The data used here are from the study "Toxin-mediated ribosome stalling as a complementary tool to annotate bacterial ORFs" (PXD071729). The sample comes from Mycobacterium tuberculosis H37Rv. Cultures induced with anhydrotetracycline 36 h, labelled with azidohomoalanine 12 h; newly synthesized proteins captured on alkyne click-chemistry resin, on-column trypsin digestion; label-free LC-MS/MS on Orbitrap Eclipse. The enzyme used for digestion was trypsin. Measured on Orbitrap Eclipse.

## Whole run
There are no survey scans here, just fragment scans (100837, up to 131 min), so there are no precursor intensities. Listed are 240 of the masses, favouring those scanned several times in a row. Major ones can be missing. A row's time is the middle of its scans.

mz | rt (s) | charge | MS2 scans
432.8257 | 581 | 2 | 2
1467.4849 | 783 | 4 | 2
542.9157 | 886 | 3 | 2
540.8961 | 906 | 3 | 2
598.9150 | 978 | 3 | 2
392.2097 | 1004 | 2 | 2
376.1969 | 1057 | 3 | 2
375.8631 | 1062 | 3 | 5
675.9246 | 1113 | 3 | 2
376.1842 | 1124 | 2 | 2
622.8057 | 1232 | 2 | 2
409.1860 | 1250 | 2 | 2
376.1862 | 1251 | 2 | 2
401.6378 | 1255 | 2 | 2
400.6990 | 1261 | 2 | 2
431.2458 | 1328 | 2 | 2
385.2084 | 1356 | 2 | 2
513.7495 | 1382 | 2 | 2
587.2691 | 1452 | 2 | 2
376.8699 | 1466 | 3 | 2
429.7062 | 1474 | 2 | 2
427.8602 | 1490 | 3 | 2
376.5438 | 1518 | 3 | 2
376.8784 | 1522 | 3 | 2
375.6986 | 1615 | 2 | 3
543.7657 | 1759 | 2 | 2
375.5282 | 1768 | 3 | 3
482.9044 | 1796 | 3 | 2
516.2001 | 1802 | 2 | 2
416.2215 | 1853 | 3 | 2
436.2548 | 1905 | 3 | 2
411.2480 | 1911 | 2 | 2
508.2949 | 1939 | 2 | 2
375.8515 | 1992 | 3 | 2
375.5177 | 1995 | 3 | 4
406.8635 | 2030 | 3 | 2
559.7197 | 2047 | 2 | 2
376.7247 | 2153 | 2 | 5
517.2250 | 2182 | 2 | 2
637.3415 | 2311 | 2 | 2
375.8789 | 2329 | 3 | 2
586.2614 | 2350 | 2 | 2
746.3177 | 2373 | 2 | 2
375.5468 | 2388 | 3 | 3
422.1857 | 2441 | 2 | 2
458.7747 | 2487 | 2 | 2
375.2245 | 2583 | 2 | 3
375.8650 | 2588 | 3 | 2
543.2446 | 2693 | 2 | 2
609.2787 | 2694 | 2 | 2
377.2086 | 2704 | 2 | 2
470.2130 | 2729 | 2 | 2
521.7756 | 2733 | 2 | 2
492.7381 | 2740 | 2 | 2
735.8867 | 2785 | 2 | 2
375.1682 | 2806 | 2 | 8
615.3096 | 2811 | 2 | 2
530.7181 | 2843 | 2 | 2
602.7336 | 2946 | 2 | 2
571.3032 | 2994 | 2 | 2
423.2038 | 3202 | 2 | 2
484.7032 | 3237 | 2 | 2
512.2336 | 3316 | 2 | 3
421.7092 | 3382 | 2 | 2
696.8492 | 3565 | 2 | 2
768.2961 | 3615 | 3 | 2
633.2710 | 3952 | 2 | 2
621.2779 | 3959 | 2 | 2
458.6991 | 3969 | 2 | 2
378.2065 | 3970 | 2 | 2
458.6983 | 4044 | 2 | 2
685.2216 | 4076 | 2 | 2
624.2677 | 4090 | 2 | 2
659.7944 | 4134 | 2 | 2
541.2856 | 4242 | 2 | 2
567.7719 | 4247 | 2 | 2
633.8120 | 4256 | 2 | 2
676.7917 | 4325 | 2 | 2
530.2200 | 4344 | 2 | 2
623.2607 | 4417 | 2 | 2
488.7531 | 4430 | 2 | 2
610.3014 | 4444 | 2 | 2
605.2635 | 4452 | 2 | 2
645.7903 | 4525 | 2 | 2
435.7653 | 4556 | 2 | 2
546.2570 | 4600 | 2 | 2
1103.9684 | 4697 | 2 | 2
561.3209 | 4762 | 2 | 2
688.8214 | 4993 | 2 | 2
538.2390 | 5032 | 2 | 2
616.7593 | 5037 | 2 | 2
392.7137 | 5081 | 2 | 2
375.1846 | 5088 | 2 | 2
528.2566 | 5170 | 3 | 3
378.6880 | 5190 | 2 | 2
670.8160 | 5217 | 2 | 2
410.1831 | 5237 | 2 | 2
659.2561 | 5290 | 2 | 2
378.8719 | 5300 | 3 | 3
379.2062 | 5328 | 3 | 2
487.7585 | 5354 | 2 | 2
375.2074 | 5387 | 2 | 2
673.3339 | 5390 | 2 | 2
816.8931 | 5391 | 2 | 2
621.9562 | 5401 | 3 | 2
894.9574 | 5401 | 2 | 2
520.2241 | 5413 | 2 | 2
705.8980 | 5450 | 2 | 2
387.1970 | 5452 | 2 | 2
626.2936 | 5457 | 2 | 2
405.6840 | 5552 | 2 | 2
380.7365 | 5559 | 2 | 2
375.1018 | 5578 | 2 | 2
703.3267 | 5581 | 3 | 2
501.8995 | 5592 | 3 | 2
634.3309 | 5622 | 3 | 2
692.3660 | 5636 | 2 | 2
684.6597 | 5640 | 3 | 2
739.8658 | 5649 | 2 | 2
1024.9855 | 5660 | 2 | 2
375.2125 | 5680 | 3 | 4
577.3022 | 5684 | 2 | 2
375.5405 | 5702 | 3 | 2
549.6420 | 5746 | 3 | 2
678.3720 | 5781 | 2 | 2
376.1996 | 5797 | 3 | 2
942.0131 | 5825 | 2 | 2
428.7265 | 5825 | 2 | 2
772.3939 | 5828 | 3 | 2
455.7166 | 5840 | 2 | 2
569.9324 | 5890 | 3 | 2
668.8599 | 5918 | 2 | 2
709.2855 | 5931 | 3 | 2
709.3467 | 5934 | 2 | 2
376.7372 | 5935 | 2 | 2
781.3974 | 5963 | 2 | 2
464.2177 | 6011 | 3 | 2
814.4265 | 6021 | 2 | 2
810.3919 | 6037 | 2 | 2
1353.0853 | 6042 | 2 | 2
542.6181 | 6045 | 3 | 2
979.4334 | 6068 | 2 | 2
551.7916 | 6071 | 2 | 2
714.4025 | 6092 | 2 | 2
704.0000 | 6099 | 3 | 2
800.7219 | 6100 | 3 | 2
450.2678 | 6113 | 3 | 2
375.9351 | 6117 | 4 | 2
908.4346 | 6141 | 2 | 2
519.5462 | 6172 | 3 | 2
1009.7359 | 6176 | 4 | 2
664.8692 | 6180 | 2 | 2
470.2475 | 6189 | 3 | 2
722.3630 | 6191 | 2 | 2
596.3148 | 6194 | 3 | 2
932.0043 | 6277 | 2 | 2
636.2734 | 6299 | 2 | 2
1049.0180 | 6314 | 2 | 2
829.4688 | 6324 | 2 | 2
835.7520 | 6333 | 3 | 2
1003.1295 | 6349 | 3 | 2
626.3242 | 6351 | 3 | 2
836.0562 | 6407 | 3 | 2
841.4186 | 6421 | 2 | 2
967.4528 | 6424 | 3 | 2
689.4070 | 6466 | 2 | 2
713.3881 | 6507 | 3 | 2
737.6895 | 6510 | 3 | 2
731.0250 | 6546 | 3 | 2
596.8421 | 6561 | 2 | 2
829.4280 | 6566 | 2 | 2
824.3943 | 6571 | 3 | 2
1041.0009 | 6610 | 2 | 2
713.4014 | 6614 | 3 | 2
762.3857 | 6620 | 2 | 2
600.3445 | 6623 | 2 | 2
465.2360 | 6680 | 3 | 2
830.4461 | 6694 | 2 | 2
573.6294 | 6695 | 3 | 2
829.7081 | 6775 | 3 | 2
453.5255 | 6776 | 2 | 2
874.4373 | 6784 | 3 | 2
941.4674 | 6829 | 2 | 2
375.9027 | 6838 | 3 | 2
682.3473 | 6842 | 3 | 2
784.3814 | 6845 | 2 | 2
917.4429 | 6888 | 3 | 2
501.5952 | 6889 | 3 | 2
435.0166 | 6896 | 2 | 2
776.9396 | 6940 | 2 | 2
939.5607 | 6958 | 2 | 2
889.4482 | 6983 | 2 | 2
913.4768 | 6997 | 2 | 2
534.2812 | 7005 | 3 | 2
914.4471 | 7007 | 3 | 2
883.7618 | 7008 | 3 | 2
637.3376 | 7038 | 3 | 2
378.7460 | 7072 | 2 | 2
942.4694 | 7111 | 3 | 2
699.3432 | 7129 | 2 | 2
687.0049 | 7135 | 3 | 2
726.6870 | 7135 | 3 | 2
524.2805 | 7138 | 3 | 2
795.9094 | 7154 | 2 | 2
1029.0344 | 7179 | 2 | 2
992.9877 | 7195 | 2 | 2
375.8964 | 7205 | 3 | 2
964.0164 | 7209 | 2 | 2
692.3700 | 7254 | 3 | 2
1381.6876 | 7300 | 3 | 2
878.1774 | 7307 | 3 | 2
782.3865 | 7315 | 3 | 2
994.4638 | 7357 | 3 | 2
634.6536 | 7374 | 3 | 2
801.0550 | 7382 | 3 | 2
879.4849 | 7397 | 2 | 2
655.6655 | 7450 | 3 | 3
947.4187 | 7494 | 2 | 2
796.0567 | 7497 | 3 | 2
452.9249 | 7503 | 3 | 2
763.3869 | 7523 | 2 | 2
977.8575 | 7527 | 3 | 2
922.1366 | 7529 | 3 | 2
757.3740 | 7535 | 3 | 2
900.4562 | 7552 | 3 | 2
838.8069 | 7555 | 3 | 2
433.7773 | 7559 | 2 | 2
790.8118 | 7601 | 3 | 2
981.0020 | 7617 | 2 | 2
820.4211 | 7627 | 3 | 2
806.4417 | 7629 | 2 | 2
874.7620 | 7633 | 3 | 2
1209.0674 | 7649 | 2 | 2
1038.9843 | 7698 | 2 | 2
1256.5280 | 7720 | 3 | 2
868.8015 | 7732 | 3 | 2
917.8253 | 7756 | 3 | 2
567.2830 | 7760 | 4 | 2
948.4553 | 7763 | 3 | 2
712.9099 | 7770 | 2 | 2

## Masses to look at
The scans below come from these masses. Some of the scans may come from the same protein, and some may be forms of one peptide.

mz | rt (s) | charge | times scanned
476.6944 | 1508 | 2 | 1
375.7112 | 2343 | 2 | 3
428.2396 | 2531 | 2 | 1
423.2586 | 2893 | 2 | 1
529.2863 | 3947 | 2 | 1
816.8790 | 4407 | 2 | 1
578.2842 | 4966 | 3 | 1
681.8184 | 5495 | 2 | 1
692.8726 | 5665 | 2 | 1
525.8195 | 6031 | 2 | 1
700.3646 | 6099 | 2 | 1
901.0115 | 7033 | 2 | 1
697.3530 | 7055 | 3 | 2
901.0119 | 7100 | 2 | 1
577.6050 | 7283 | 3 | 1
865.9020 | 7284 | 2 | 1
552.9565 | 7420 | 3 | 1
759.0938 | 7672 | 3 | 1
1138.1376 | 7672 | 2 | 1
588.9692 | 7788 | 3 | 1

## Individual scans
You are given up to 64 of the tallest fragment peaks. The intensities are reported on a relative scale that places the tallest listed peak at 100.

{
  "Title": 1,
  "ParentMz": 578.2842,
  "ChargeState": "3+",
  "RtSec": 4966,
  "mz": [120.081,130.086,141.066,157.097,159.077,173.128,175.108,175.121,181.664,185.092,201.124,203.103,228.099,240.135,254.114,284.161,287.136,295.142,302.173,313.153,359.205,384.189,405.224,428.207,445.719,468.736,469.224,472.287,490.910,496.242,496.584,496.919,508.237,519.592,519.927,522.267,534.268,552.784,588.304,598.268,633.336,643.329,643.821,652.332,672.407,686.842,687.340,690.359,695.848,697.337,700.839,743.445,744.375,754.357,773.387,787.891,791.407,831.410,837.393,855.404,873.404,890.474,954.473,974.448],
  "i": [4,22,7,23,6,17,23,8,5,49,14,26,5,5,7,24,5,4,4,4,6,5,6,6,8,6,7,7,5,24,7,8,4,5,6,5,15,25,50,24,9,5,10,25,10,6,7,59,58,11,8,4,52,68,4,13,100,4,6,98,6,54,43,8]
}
Fragment matches: 175.121 y1 +R | 359.205 y3 +PS | 445.719 y8++ | 496.242 y9++ +T | 552.784 y10++ +I | 588.304 y11++ +A | 652.332 y12++ +Q | 695.848 y13++ +S | 744.375 y14++ +P | 496.584 y14+++ | 787.891 y15++ +S | 831.410 y16++ +S | 159.077 b2 +AS | 873.404 y8-NH3 | 974.448 y9-NH3 | 643.329 y12-H2O++ | 643.821 y12-NH3++ | 686.842 y13-H2O++ | 687.340 y13-NH3++ | 141.066 b2-H2O | 228.099 b3-H2O | 287.136 int(SQA) | 295.142 int(PSQ-H2O) | 313.153 int(PSQ) | 384.189 int(PSQA) | 496.919 y14+++ 13C
Best hit: ASSPSQAITGTGC[Carbamidomethyl]RPSR
Probability correct: 0.99
From: Methyltransferase type 12 domain-containing protein (Rv2954c, I6X5U4)

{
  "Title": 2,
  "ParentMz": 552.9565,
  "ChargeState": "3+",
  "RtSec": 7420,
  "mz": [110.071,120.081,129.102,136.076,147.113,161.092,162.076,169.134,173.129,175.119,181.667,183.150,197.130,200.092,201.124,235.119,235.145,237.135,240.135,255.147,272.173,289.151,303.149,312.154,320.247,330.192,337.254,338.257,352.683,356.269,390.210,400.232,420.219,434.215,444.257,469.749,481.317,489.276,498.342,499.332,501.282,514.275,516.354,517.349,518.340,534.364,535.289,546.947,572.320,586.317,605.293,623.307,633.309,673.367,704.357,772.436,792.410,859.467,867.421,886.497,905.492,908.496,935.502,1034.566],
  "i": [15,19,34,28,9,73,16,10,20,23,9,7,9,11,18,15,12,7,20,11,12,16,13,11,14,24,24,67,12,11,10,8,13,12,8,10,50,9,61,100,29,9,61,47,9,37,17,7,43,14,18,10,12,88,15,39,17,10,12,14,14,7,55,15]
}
Fragment matches: 175.119 y1 +R | 272.173 y2 +P | 400.232 y3 +Q | 501.282 y4 +T | 572.320 y5 +A | 673.367 y6 +T | 772.436 y7 +V | 935.502 y8 +Y | 1034.566 y9 +V | 586.317 y10++ +H | 623.307 b5 | 312.154 b5++ | 255.147 y2-NH3 | 240.135 b2-H2O | 605.293 b5-H2O | 303.149 b5-H2O++ | 704.357 b6-H2O | 352.683 b6-H2O++ | 867.421 b7-H2O | 434.215 b7-H2O++ | 546.947 p-H2O+++ | 110.071 imm. H | 136.076 imm. Y
Best hit: EKMPHVYVTATQPR
Probability correct: 0.99
From: Methyltransferase type 12 domain-containing protein (Rv2954c, I6X5U4)

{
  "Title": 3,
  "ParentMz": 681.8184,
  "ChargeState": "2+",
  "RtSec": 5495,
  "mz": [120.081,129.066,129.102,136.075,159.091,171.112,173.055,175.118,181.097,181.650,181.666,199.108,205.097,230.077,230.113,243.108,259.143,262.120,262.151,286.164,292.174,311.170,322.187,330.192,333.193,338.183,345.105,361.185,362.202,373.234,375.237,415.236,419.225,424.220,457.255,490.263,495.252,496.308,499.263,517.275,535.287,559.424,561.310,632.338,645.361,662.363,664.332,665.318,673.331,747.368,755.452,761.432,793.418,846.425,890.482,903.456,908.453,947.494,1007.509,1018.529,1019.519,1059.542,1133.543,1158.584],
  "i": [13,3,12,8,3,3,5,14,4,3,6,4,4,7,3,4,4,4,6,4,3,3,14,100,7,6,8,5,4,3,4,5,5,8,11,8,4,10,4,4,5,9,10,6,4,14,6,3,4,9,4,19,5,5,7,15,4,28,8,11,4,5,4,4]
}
Fragment matches: 175.118 y1 +R | 262.151 y2 +S | 375.237 y3 +L | 561.310 y4 +W | 662.363 y5 +T | 761.432 y6 +V | 890.482 y7 +E | 947.494 y8 +G | 1018.529 y9 +A | 1133.543 y10 +D | 173.055 b2 +DG | 230.077 b3 +G | 345.105 b4 +D | 159.091 imm. W
Best hit: DGGDAGEVTWLSR
Probability correct: 0.99
From: DUF3145 domain-containing protein (Rv2256c, O53530)

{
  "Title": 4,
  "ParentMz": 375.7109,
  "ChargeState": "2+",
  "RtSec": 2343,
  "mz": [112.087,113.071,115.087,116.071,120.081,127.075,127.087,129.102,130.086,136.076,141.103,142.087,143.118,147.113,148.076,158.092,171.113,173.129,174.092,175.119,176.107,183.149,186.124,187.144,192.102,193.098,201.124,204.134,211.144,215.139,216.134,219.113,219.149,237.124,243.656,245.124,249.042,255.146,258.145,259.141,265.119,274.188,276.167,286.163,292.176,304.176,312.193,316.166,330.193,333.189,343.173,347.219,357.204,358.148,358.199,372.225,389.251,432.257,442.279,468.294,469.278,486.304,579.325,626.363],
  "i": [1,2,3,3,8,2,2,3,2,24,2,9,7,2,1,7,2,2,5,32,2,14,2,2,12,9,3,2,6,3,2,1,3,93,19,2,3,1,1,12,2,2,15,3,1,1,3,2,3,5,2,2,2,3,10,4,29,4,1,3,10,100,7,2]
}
Fragment matches: -
Best hit: no reliable match

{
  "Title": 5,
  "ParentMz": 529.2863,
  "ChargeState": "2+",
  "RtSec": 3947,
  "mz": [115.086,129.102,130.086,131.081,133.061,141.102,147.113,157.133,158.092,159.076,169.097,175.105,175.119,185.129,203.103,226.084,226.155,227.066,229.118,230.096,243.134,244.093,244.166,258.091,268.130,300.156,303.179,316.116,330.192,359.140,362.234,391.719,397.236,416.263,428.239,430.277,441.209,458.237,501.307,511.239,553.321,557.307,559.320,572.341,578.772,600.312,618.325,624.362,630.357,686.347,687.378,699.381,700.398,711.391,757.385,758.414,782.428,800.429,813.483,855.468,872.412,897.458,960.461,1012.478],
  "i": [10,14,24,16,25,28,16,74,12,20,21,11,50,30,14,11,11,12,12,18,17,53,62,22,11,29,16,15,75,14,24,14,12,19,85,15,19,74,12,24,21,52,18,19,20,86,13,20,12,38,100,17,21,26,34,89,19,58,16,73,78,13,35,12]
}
Fragment matches: 175.119 y1 +R | 430.277 y4 +ALA | 559.320 y5 +E | 630.357 y6 +A | 687.378 y7 +G | 758.414 y8 +A | 855.468 y9 +P | 428.239 y9++ | 203.103 b2 +TT | 300.156 b3 +P | 158.092 y1-NH3 | 175.105 a2
Best hit: TTPAGAEALAR
Probability correct: 0.99
From: Arginine deiminase (arcA, P9WQ05)
Probably co-isolated: ASASNGSDDASAHIQR/3 at m/z 529.58, with 159.076 b2 | 303.179 y2 | 416.263 y3 | 553.321 y4 | 624.362 y5 | 711.391 y6 | 782.428 y7 | 897.458 y8 | 1012.478 y9

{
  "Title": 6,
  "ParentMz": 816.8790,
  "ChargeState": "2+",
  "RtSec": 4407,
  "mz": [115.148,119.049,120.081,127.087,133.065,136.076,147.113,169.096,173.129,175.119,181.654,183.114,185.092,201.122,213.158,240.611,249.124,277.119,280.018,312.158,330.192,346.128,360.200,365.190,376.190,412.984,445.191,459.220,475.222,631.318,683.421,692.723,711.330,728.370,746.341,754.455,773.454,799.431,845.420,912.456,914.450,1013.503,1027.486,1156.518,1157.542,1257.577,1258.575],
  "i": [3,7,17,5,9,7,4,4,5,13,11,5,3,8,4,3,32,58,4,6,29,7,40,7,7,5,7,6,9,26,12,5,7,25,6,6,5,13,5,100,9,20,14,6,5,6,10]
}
Fragment matches: 175.119 y1 +R | 360.200 y3 +GQ | 475.222 y4 +D | 631.318 y6 +GV | 728.370 y7 +P | 912.456 y9 +PS | 1027.486 y10 +D | 1156.518 y11 +E | 1257.577 y12 +T | 277.119 b2 +FE | 376.190 b3 +V | 459.220 b4-H2O | 249.124 a2 | 173.129 int(VT-CO) | 183.114 int(VT-H2O) | 185.092 int(PS) | 201.122 int(VT) | 346.128 int(TED) | 445.191 int(VTED) | 120.081 imm. F
Best hit: FEVTEDPSPGVDGQR
Probability correct: 0.99
From: DUF3145 domain-containing protein (Rv2256c, O53530)

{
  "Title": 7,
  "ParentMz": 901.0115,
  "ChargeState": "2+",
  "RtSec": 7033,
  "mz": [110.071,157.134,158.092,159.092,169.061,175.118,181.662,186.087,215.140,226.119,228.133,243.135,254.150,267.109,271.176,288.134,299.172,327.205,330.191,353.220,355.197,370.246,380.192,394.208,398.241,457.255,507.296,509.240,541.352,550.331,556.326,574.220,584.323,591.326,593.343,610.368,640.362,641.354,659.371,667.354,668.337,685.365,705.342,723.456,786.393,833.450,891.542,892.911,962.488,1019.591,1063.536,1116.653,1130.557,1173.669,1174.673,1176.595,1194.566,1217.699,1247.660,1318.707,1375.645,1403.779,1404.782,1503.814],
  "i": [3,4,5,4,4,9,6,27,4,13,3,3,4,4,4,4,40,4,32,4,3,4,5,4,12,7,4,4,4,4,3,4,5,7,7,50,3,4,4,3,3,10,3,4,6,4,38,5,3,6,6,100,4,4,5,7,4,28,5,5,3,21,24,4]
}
Fragment matches: 175.118 y1 +R | 610.368 y5 | 723.456 y6 +L | 891.542 y8 +PA | 1019.591 y9 +Q | 1116.653 y10 +P | 1217.699 y11 +T | 1403.779 y12 +W | 186.087 b2 +AN | 299.172 b3 +L | 398.241 b4 +V | 584.323 b5 +W | 685.365 b6 +T | 593.343 y5-NH3 | 169.061 b2-NH3 | 667.354 b6-H2O | 668.337 b6-NH3 | 158.092 a2 | 271.176 a3 | 370.246 a4 | 556.326 a5 | 226.119 int(PQ) | 228.133 int(NL) | 288.134 int(WT) | 327.205 int(NLV) | 394.208 int(PQPA) | 507.296 int(PQPAL) | 159.092 imm. W | 1404.782 y12 13C
Best hit: ANLVWTPQPALPPQLR
Probability correct: 0.99
From: DUF3145 domain-containing protein (Rv2256c, O53530)

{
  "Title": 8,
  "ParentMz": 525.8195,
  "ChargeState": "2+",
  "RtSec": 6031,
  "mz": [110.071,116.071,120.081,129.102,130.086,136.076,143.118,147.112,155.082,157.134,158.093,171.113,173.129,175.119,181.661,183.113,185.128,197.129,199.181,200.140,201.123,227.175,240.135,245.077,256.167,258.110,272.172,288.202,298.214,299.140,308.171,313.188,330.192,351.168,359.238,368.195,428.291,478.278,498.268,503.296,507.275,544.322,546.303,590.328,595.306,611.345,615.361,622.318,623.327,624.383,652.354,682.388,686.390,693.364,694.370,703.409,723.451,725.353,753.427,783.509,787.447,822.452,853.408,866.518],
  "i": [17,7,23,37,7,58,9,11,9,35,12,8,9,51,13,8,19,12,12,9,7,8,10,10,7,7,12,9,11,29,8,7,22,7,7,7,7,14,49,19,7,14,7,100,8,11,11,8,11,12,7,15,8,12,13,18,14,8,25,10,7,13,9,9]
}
Fragment matches: 175.119 y1 +R | 498.268 y4 +PPE | 611.345 y5 +L | 682.388 y6 +A | 753.427 y7 +A | 866.518 y8 +L | 185.128 b2 +AL | 298.214 b3 +L | 158.093 y1-NH3 | 157.134 a2 | 256.167 int(LAA)
Best hit: ALLAALPPER
Probability correct: 0.99
From: HTH-type transcriptional regulator Rv1719 (Rv1719, P71977)

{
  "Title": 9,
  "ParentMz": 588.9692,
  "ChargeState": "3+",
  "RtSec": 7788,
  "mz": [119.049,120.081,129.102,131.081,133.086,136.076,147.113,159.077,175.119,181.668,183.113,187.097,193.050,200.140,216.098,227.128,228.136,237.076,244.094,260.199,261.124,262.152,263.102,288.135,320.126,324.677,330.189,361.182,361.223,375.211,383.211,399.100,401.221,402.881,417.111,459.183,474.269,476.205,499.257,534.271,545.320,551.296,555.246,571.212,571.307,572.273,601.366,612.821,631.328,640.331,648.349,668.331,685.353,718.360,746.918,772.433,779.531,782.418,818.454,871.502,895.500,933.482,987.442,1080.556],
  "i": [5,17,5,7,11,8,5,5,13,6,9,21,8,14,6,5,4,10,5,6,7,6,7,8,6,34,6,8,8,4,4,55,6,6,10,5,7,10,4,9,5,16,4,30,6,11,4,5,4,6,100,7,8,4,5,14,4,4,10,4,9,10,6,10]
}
Fragment matches: 175.119 y1 +R | 262.152 y2 +S | 361.223 y3 +V | 551.296 y4 +W[Trp->Kynurenin] | 648.349 y5 +P | 324.677 y5++ | 818.454 y7 +GL | 933.482 y8 +D | 1080.556 y9 +F | 216.098 b2 +NT | 459.183 b4 +DQ | 572.273 b5 +L | 685.353 b6 +L | 534.271 y4-NH3 | 401.221 y7-NH3++ | 555.246 b5-NH3 | 668.331 b6-NH3 | 987.442 b9-NH3 | 244.094 int(DQ) | 263.102 int(FD) | 288.135 int(PW[Trp->Kynurenin]) | 320.126 int(FDG) | 120.081 imm. F
Best hit: NTDQLLFDGLPW[Trp->Kynurenin]VSR
Probability correct: 0.90
From: Arginine deiminase (arcA, P9WQ05)

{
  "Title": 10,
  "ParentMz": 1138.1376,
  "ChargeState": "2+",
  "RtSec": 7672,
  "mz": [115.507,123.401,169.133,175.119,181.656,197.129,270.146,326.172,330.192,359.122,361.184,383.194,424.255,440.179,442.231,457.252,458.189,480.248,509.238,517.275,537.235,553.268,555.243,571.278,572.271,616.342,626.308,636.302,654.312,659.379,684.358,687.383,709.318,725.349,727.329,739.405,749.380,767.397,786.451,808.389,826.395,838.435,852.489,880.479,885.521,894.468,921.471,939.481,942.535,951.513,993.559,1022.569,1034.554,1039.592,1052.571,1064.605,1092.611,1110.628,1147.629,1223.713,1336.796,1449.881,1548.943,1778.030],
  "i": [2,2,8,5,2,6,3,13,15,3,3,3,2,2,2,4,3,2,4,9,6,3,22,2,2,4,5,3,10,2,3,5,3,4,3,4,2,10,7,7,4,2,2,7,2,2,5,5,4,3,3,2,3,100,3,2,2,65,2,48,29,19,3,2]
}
Fragment matches: 175.119 y1 +R | 361.184 y3 +GE | 517.275 y5 +GV | 616.342 y6 +V | 687.383 y7 +A | 786.451 y8 +V | 885.521 y9 +V | 942.535 y10 +G | 1039.592 y11 +P | 1110.628 y12 +A | 1223.713 y13 +L | 1336.796 y14 +L | 1449.881 y15 +L | 1548.943 y16 +V | 1778.030 y19 +GGD | 270.146 b3 +TAP | 727.329 b8 | 826.395 b9 +V | 939.481 b10 +L | 1052.571 b11 +L | 1022.569 y11-NH3 | 1092.611 y12-H2O | 852.489 y18-NH3++ | 480.248 b5-H2O | 709.318 b8-H2O | 808.389 b9-H2O | 921.471 b10-H2O | 1034.554 b11-H2O | 1147.629 b12-H2O | 169.133 int(PV-CO) | 197.129 int(PV) | 326.172 int(PVE) | 359.122 int(EGGD) | 383.194 int(PVEG) | 424.255 int(PGVVA) | 555.243 int(PVEGGD)
Best hit: TAPVEGGDVLLLAPGVVAVGVGER
Probability correct: 0.99
From: Arginine deiminase (arcA, P9WQ05)

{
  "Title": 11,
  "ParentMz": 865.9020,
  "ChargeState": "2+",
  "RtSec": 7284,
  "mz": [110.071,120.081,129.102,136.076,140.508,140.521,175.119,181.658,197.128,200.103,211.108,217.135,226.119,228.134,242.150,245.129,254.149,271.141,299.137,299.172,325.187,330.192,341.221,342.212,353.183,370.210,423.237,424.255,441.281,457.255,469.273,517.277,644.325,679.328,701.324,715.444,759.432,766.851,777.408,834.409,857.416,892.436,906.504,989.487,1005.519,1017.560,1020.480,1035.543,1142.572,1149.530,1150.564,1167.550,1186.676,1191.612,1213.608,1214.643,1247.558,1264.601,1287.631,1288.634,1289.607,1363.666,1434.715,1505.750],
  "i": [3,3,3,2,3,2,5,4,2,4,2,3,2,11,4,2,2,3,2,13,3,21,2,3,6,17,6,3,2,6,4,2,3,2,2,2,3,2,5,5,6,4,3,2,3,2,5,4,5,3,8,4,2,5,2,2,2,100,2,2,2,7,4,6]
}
Fragment matches: 175.119 y1 +R | 759.432 y7 | 906.504 y8 +F | 1035.543 y9 +E | 1150.564 y10 +D | 1287.631 y11 +H | 644.325 y11++ | 200.103 b2 +AQ | 245.129 y2-NH3 | 110.071 imm. H | 120.081 imm. F | 1288.634 y11 13C
Best hit: AQDEHDEFAELLASR
Probability correct: 0.90
From: Arginine deiminase (arcA, P9WQ05)

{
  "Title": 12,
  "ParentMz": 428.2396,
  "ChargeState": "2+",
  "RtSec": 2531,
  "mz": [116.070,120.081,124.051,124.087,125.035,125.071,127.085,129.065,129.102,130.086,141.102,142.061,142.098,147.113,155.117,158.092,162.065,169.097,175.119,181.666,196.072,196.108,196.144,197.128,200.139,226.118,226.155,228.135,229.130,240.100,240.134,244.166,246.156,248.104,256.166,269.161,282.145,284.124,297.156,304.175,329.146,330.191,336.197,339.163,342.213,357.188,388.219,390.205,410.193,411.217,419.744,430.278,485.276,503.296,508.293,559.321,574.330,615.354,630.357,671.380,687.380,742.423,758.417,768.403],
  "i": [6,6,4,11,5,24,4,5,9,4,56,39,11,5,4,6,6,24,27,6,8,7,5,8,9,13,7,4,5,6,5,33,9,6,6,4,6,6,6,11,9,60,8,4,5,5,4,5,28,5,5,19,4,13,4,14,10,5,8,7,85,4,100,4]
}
Relative to scan 5, this peptide measures about 202.09 Da lighter. The peaks in common include that scan's y1, y4, y5, y6, y7 and y8.
Fragment matches: 175.119 y1 +R | 246.156 y2 +A | 430.278 y4 +AL | 559.321 y5 +E | 630.357 y6 +A | 687.380 y7 +G | 758.417 y8 +A | 169.097 b2 +PA | 226.118 b3 +G | 297.156 b4 +A | 158.092 y1-NH3 | 229.130 y2-NH3 | 342.213 y3-NH3 | 141.102 a2 | 269.161 a4 | 129.065 int(AG) | 256.166 int(ALA) | 329.146 int(AGAE)
Best hit: PAGAEALAR
Probability correct: 0.99
From: Arginine deiminase (arcA, P9WQ05)

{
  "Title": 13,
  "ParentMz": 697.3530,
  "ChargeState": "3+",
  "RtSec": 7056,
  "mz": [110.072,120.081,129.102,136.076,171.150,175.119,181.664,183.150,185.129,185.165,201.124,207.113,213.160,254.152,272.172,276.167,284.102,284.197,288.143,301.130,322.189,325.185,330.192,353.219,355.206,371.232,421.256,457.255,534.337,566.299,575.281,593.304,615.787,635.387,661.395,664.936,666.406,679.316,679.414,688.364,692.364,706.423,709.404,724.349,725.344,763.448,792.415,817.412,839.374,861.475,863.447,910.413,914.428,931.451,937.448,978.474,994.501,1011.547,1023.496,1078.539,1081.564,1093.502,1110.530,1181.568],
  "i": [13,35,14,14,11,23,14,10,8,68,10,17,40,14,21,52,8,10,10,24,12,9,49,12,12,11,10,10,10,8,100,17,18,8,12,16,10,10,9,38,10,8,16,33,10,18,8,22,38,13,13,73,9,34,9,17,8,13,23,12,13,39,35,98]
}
Fragment matches: 175.119 y1 +R | 276.167 y2 +T | 575.281 y5 +PSD | 288.143 y5++ | 688.364 y6 +L | 817.412 y7 +E | 931.451 y8 +N | 185.129 b2 +LA | 322.189 b3 +H | 421.256 b4 +V | 534.337 b5 +L | 635.387 b6 +T | 706.423 b7 +A | 763.448 b8 +G | 1011.547 b10 +M[Oxidation]T | 914.428 y8-NH3 | 110.072 imm. H | 120.081 imm. F
Best hit: LAHVLTAGM[Oxidation]TFNELPSDTR selected as M+1
Probability correct: 0.99
From: Arginine deiminase (arcA, P9WQ05)

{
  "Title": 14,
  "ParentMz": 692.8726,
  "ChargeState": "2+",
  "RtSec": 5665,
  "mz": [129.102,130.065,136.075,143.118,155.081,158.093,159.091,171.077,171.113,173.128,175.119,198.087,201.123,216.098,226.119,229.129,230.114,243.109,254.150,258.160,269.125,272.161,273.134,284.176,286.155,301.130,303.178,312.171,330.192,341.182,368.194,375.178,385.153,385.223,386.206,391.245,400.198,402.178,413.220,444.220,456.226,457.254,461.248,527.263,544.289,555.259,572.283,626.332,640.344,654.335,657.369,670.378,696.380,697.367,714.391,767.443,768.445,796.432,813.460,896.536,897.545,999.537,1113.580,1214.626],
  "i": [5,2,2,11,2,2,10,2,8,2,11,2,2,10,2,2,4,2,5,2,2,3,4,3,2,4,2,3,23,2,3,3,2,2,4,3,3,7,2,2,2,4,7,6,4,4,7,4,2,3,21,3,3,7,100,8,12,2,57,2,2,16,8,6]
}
Fragment matches: 175.119 y1 +R | 303.178 y3 +GA | 461.248 y5 +GT | 657.369 y7 +PV | 714.391 y8 +G | 813.460 y9 +V | 999.537 y10 +W | 1113.580 y11 +N | 1214.626 y12 +T | 171.113 b2 +AV | 272.161 b3 +T | 386.206 b4 +N | 572.283 b5 +W | 158.093 y1-NH3 | 229.129 y2-NH3 | 286.155 y3-NH3 | 444.220 y5-NH3 | 640.344 y7-NH3 | 696.380 y8-H2O | 697.367 y8-NH3 | 796.432 y9-NH3 | 254.150 b3-H2O | 368.194 b4-H2O | 555.259 b5-NH3 | 143.118 a2 | 544.289 a5 | 155.081 int(GP) | 173.128 int(VT-CO) | 198.087 int(TN-H2O) | 201.123 int(VT) | 216.098 int(TN) | 230.114 int(TGA) | 273.134 int(NW-CO) | 301.130 int(NW) | 400.198 int(NWV) | 402.178 int(TNW) | 159.091 imm. W
Best hit: AVTNWVGPVGTGAR
Probability correct: 0.99
From: DUF3145 domain-containing protein (Rv2256c, O53530)

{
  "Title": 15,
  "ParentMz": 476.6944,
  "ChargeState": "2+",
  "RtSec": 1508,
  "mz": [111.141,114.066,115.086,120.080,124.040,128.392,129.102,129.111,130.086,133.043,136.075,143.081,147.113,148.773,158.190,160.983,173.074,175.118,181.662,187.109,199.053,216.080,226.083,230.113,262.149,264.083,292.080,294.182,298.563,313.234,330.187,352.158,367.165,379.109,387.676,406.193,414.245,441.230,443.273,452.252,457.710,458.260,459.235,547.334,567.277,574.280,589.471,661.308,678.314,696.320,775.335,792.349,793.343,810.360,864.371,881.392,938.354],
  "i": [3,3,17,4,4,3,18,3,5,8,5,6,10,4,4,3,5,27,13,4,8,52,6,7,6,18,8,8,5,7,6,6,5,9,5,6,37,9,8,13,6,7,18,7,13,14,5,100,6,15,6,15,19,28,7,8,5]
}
Fragment matches: 175.118 y1 +R | 414.245 y4 +PAA | 574.280 y5 +C[Carbamidomethyl] | 661.308 y6 +S | 792.349 y7 +M | 292.080 b2 +C[Carbamidomethyl]M | 379.109 b3 +S | 775.335 y7-NH3 | 387.676 y7-H2O++ | 133.043 a1 | 264.083 a2
Best hit: C[Carbamidomethyl]MSC[Carbamidomethyl]PAAR
Probability correct: 0.99
From: Arginine deiminase (arcA, P9WQ05)
Probably co-isolated: AANEDGTFK/2 at m/z 476.72, with 143.081 b2 | 147.113 y1 | 294.182 y2 | 452.252 y4 | 567.277 y5 | 696.320 y6 | 810.360 y7

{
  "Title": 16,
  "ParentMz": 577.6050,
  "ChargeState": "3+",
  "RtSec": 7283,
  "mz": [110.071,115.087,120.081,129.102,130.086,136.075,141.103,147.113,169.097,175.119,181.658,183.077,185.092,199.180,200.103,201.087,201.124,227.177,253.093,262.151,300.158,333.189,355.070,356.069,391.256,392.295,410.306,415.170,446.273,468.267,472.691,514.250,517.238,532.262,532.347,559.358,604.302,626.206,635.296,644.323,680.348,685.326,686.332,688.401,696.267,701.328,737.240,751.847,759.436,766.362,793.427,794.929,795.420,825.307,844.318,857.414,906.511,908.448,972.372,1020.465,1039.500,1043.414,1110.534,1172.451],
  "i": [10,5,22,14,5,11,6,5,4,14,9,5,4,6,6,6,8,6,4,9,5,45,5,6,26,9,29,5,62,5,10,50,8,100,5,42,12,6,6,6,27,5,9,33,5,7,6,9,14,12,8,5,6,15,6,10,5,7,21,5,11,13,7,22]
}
The same neutral mass as scan 11, at another charge and at about the same time. Recurring here: that scan's b2, y1, y7, y8 and y11++.
Fragment matches: 175.119 y1 +R | 262.151 y2 +S | 333.189 y3 +A | 446.273 y4 +L | 559.358 y5 +L | 688.401 y6 +E | 759.436 y7 +A | 906.511 y8 +F | 644.323 y11++ +HDE | 766.362 y13++ +DE | 200.103 b2 +AQ | 696.267 b6 | 825.307 b7 +E | 972.372 b8 +F | 1043.414 b9 +A | 1172.451 b10 +E | 183.077 b2-NH3 | 199.180 int(LL-CO) | 201.087 int(AE) | 227.177 int(LL) | 253.093 int(HD) | 110.071 imm. H | 120.081 imm. F
Best hit: AQDEHDEFAELLASR
Probability correct: 0.99
From: Arginine deiminase (arcA, P9WQ05)

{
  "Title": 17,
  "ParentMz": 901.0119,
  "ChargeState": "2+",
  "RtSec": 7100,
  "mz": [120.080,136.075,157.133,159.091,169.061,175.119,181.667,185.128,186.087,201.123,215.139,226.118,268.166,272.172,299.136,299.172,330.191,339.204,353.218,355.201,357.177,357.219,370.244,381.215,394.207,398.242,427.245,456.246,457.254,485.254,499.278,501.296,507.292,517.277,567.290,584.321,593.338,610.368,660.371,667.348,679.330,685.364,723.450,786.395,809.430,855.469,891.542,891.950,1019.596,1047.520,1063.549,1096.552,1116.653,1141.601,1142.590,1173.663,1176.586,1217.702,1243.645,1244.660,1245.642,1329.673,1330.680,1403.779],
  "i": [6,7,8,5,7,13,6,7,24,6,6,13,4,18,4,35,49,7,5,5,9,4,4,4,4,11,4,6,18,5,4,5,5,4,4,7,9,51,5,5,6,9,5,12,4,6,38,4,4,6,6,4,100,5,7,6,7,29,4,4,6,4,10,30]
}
Same precursor as scan 7. Recurring here: scan 7's y1, y5, y6, y8, y9, y10, y11 and y12.
Fragment matches: 175.119 y1 +R | 610.368 y5 | 723.450 y6 +L | 891.542 y8 +PA | 1019.596 y9 +Q | 1116.653 y10 +P | 1217.702 y11 +T | 1403.779 y12 +W | 186.087 b2 +AN | 299.172 b3 +L | 398.242 b4 +V | 584.321 b5 +W | 685.364 b6 +T | 593.338 y5-NH3 | 169.061 b2-NH3 | 381.215 b4-NH3 | 567.290 b5-NH3 | 667.348 b6-H2O | 370.244 a4 | 157.133 int(AL-CO) | 185.128 int(AL) | 226.118 int(PQ) | 339.204 int(PQL) | 394.207 int(PQPA) | 507.292 int(PQPAL) | 159.091 imm. W
Best hit: ANLVWTPQPALPPQLR
Probability correct: 0.99
From: DUF3145 domain-containing protein (Rv2256c, O53530)

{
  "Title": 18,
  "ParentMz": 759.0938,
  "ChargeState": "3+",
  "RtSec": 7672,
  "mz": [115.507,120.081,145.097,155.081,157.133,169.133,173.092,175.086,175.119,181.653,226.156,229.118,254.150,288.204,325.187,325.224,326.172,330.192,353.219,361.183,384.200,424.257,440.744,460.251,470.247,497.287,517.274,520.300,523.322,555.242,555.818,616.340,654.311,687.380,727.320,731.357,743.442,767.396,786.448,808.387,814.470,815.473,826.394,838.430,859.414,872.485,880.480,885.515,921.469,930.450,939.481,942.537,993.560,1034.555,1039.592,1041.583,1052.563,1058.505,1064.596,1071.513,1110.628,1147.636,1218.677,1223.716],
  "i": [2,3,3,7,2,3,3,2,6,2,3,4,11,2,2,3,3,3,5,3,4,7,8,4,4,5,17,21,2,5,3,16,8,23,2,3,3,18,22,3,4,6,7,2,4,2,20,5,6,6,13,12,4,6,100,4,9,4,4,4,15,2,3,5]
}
The same neutral mass as scan 10, in a different charge state and at about the same time. Shared peaks include scan 10's y6, y7, y8, y9, y10, y11, y12 and y13.
Fragment matches: 175.119 y1 +R | 361.183 y3 +GE | 460.251 y4 +V | 517.274 y5 +G | 616.340 y6 +V | 687.380 y7 +A | 786.448 y8 +V | 885.515 y9 +V | 942.537 y10 +G | 1039.592 y11 +P | 520.300 y11++ | 1110.628 y12 +A | 555.818 y12++ | 1223.716 y13 +L | 173.092 b2 +TA | 727.320 b8 | 826.394 b9 +V | 939.481 b10 +L | 1052.563 b11 +L | 155.081 b2-H2O | 808.387 b9-H2O | 921.469 b10-H2O | 1034.555 b11-H2O | 1147.636 b12-H2O | 1218.677 b13-H2O | 145.097 a2 | 229.118 int(VE) | 254.150 int(PGV) | 325.187 int(APGV) | 326.172 int(PVE) | 353.219 int(PGVV) | 424.257 int(PGVVA) | 523.322 int(PGVVAV) | 555.242 int(PVEGGD)
Best hit: TAPVEGGDVLLLAPGVVAVGVGER
Probability correct: 0.99
From: Arginine deiminase (arcA, P9WQ05)

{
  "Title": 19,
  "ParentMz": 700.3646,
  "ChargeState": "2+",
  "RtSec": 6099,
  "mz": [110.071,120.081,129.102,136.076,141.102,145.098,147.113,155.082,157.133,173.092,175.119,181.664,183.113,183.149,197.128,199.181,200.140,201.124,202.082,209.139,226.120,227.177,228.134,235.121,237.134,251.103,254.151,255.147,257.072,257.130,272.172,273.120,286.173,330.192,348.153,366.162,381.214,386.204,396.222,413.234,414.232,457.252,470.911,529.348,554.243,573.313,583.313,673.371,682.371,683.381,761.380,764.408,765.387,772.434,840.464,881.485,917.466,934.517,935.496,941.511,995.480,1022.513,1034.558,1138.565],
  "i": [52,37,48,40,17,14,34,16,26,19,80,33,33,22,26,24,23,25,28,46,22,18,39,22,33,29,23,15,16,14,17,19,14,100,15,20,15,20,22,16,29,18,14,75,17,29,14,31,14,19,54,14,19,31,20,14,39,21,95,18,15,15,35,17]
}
Relative to scan 2, this peptide measures about 257.13 Da lighter. The peaks in common include that scan's y1, y2, y6, y7, y8 and y9.
Fragment matches: 175.119 y1 +R | 272.172 y2 +P | 673.371 y6 | 772.434 y7 +V | 935.496 y8 +Y | 1034.558 y9 +V | 366.162 b3 +MPH | 255.147 y2-NH3 | 348.153 b3-H2O | 110.071 imm. H | 136.076 imm. Y
Best hit: MPHVYVTATQPR
Probability correct: 0.98
From: Methyltransferase type 12 domain-containing protein (Rv2954c, I6X5U4)

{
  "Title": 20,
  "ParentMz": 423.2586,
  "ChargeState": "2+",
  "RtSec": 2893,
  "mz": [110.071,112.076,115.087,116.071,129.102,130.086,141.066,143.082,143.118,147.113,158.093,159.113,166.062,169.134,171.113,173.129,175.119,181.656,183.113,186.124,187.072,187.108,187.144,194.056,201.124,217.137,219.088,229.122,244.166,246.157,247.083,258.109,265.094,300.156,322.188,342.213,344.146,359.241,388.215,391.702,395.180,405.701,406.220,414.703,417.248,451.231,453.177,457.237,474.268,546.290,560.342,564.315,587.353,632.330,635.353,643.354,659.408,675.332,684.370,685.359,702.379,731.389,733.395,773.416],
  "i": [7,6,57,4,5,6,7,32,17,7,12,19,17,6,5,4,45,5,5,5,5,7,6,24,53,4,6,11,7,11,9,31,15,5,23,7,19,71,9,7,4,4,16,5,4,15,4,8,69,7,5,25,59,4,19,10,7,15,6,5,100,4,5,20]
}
Fragment matches: 147.113 y1 +K | 560.342 y6 | 659.408 y7 +V | 187.108 b2 +SV | 129.102 y1-H2O | 130.086 y1-NH3 | 201.124 y4-NH3++ | 159.113 a2
Best hit: SVVAALGTK
Probability correct: 0.90
From: Peptidyl-tRNA hydrolase (pth, P9WHN7)
Probably co-isolated: AADLDLAR/2 at m/z 422.73, with 143.082 b2 | 175.119 y1 | 246.157 y2 | 258.109 b3 | 359.241 y3 | 474.268 y4 | 587.353 y5 | 702.379 y6 | 773.416 y7

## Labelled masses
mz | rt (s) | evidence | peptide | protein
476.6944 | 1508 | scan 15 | C[Carbamidomethyl]MSC[Carbamidomethyl]PAAR | arcA
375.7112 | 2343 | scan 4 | unknown | -
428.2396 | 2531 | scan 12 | PAGAEALAR | arcA
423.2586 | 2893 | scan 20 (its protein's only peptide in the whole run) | SVVAALGTK | pth (rests on one peptide)
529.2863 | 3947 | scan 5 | TTPAGAEALAR | arcA
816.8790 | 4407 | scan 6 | FEVTEDPSPGVDGQR | DUF3145 domain-containing protein (O53530)
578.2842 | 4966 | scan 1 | ASSPSQAITGTGC[Carbamidomethyl]RPSR | Methyltransferase type 12 domain-containing protein (I6X5U4)
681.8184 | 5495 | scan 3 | DGGDAGEVTWLSR | DUF3145 domain-containing protein (O53530)
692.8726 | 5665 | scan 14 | AVTNWVGPVGTGAR | DUF3145 domain-containing protein (O53530)
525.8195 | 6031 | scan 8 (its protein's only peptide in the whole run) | ALLAALPPER | Rv1719 (rests on one peptide)
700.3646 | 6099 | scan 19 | MPHVYVTATQPR | Methyltransferase type 12 domain-containing protein (I6X5U4)
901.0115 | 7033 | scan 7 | ANLVWTPQPALPPQLR | DUF3145 domain-containing protein (O53530)
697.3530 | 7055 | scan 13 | LAHVLTAGM[Oxidation]TFNELPSDTR selected as M+1 | arcA
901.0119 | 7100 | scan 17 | ANLVWTPQPALPPQLR | DUF3145 domain-containing protein (O53530)
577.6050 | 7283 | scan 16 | AQDEHDEFAELLASR | arcA
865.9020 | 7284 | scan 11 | AQDEHDEFAELLASR | arcA
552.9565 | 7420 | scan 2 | EKMPHVYVTATQPR | Methyltransferase type 12 domain-containing protein (I6X5U4)
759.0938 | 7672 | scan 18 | TAPVEGGDVLLLAPGVVAVGVGER | arcA
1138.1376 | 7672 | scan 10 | TAPVEGGDVLLLAPGVVAVGVGER | arcA
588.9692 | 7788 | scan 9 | NTDQLLFDGLPW[Trp->Kynurenin]VSR | arcA

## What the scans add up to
- Scans 1, 2 and 19: 3 peptides of Methyltransferase type 12 domain-containing protein (Rv2954c, I6X5U4). These scans cover residues 156-172 and 181-194 of its 241 residues.
- Scans 3, 6, 7, 14 and 17: 4 peptides of DUF3145 domain-containing protein (Rv2256c, O53530). These scans cover residues 47-76, 89-103 and 162-174 of its 177 residues.
- Scans 5, 9, 10, 11, 12, 13, 15, 16 and 18: 7 peptides of Arginine deiminase (arcA, P9WQ05). These scans cover residues 33-62, 117-135, 210-244 and 392-399 of its 402 residues.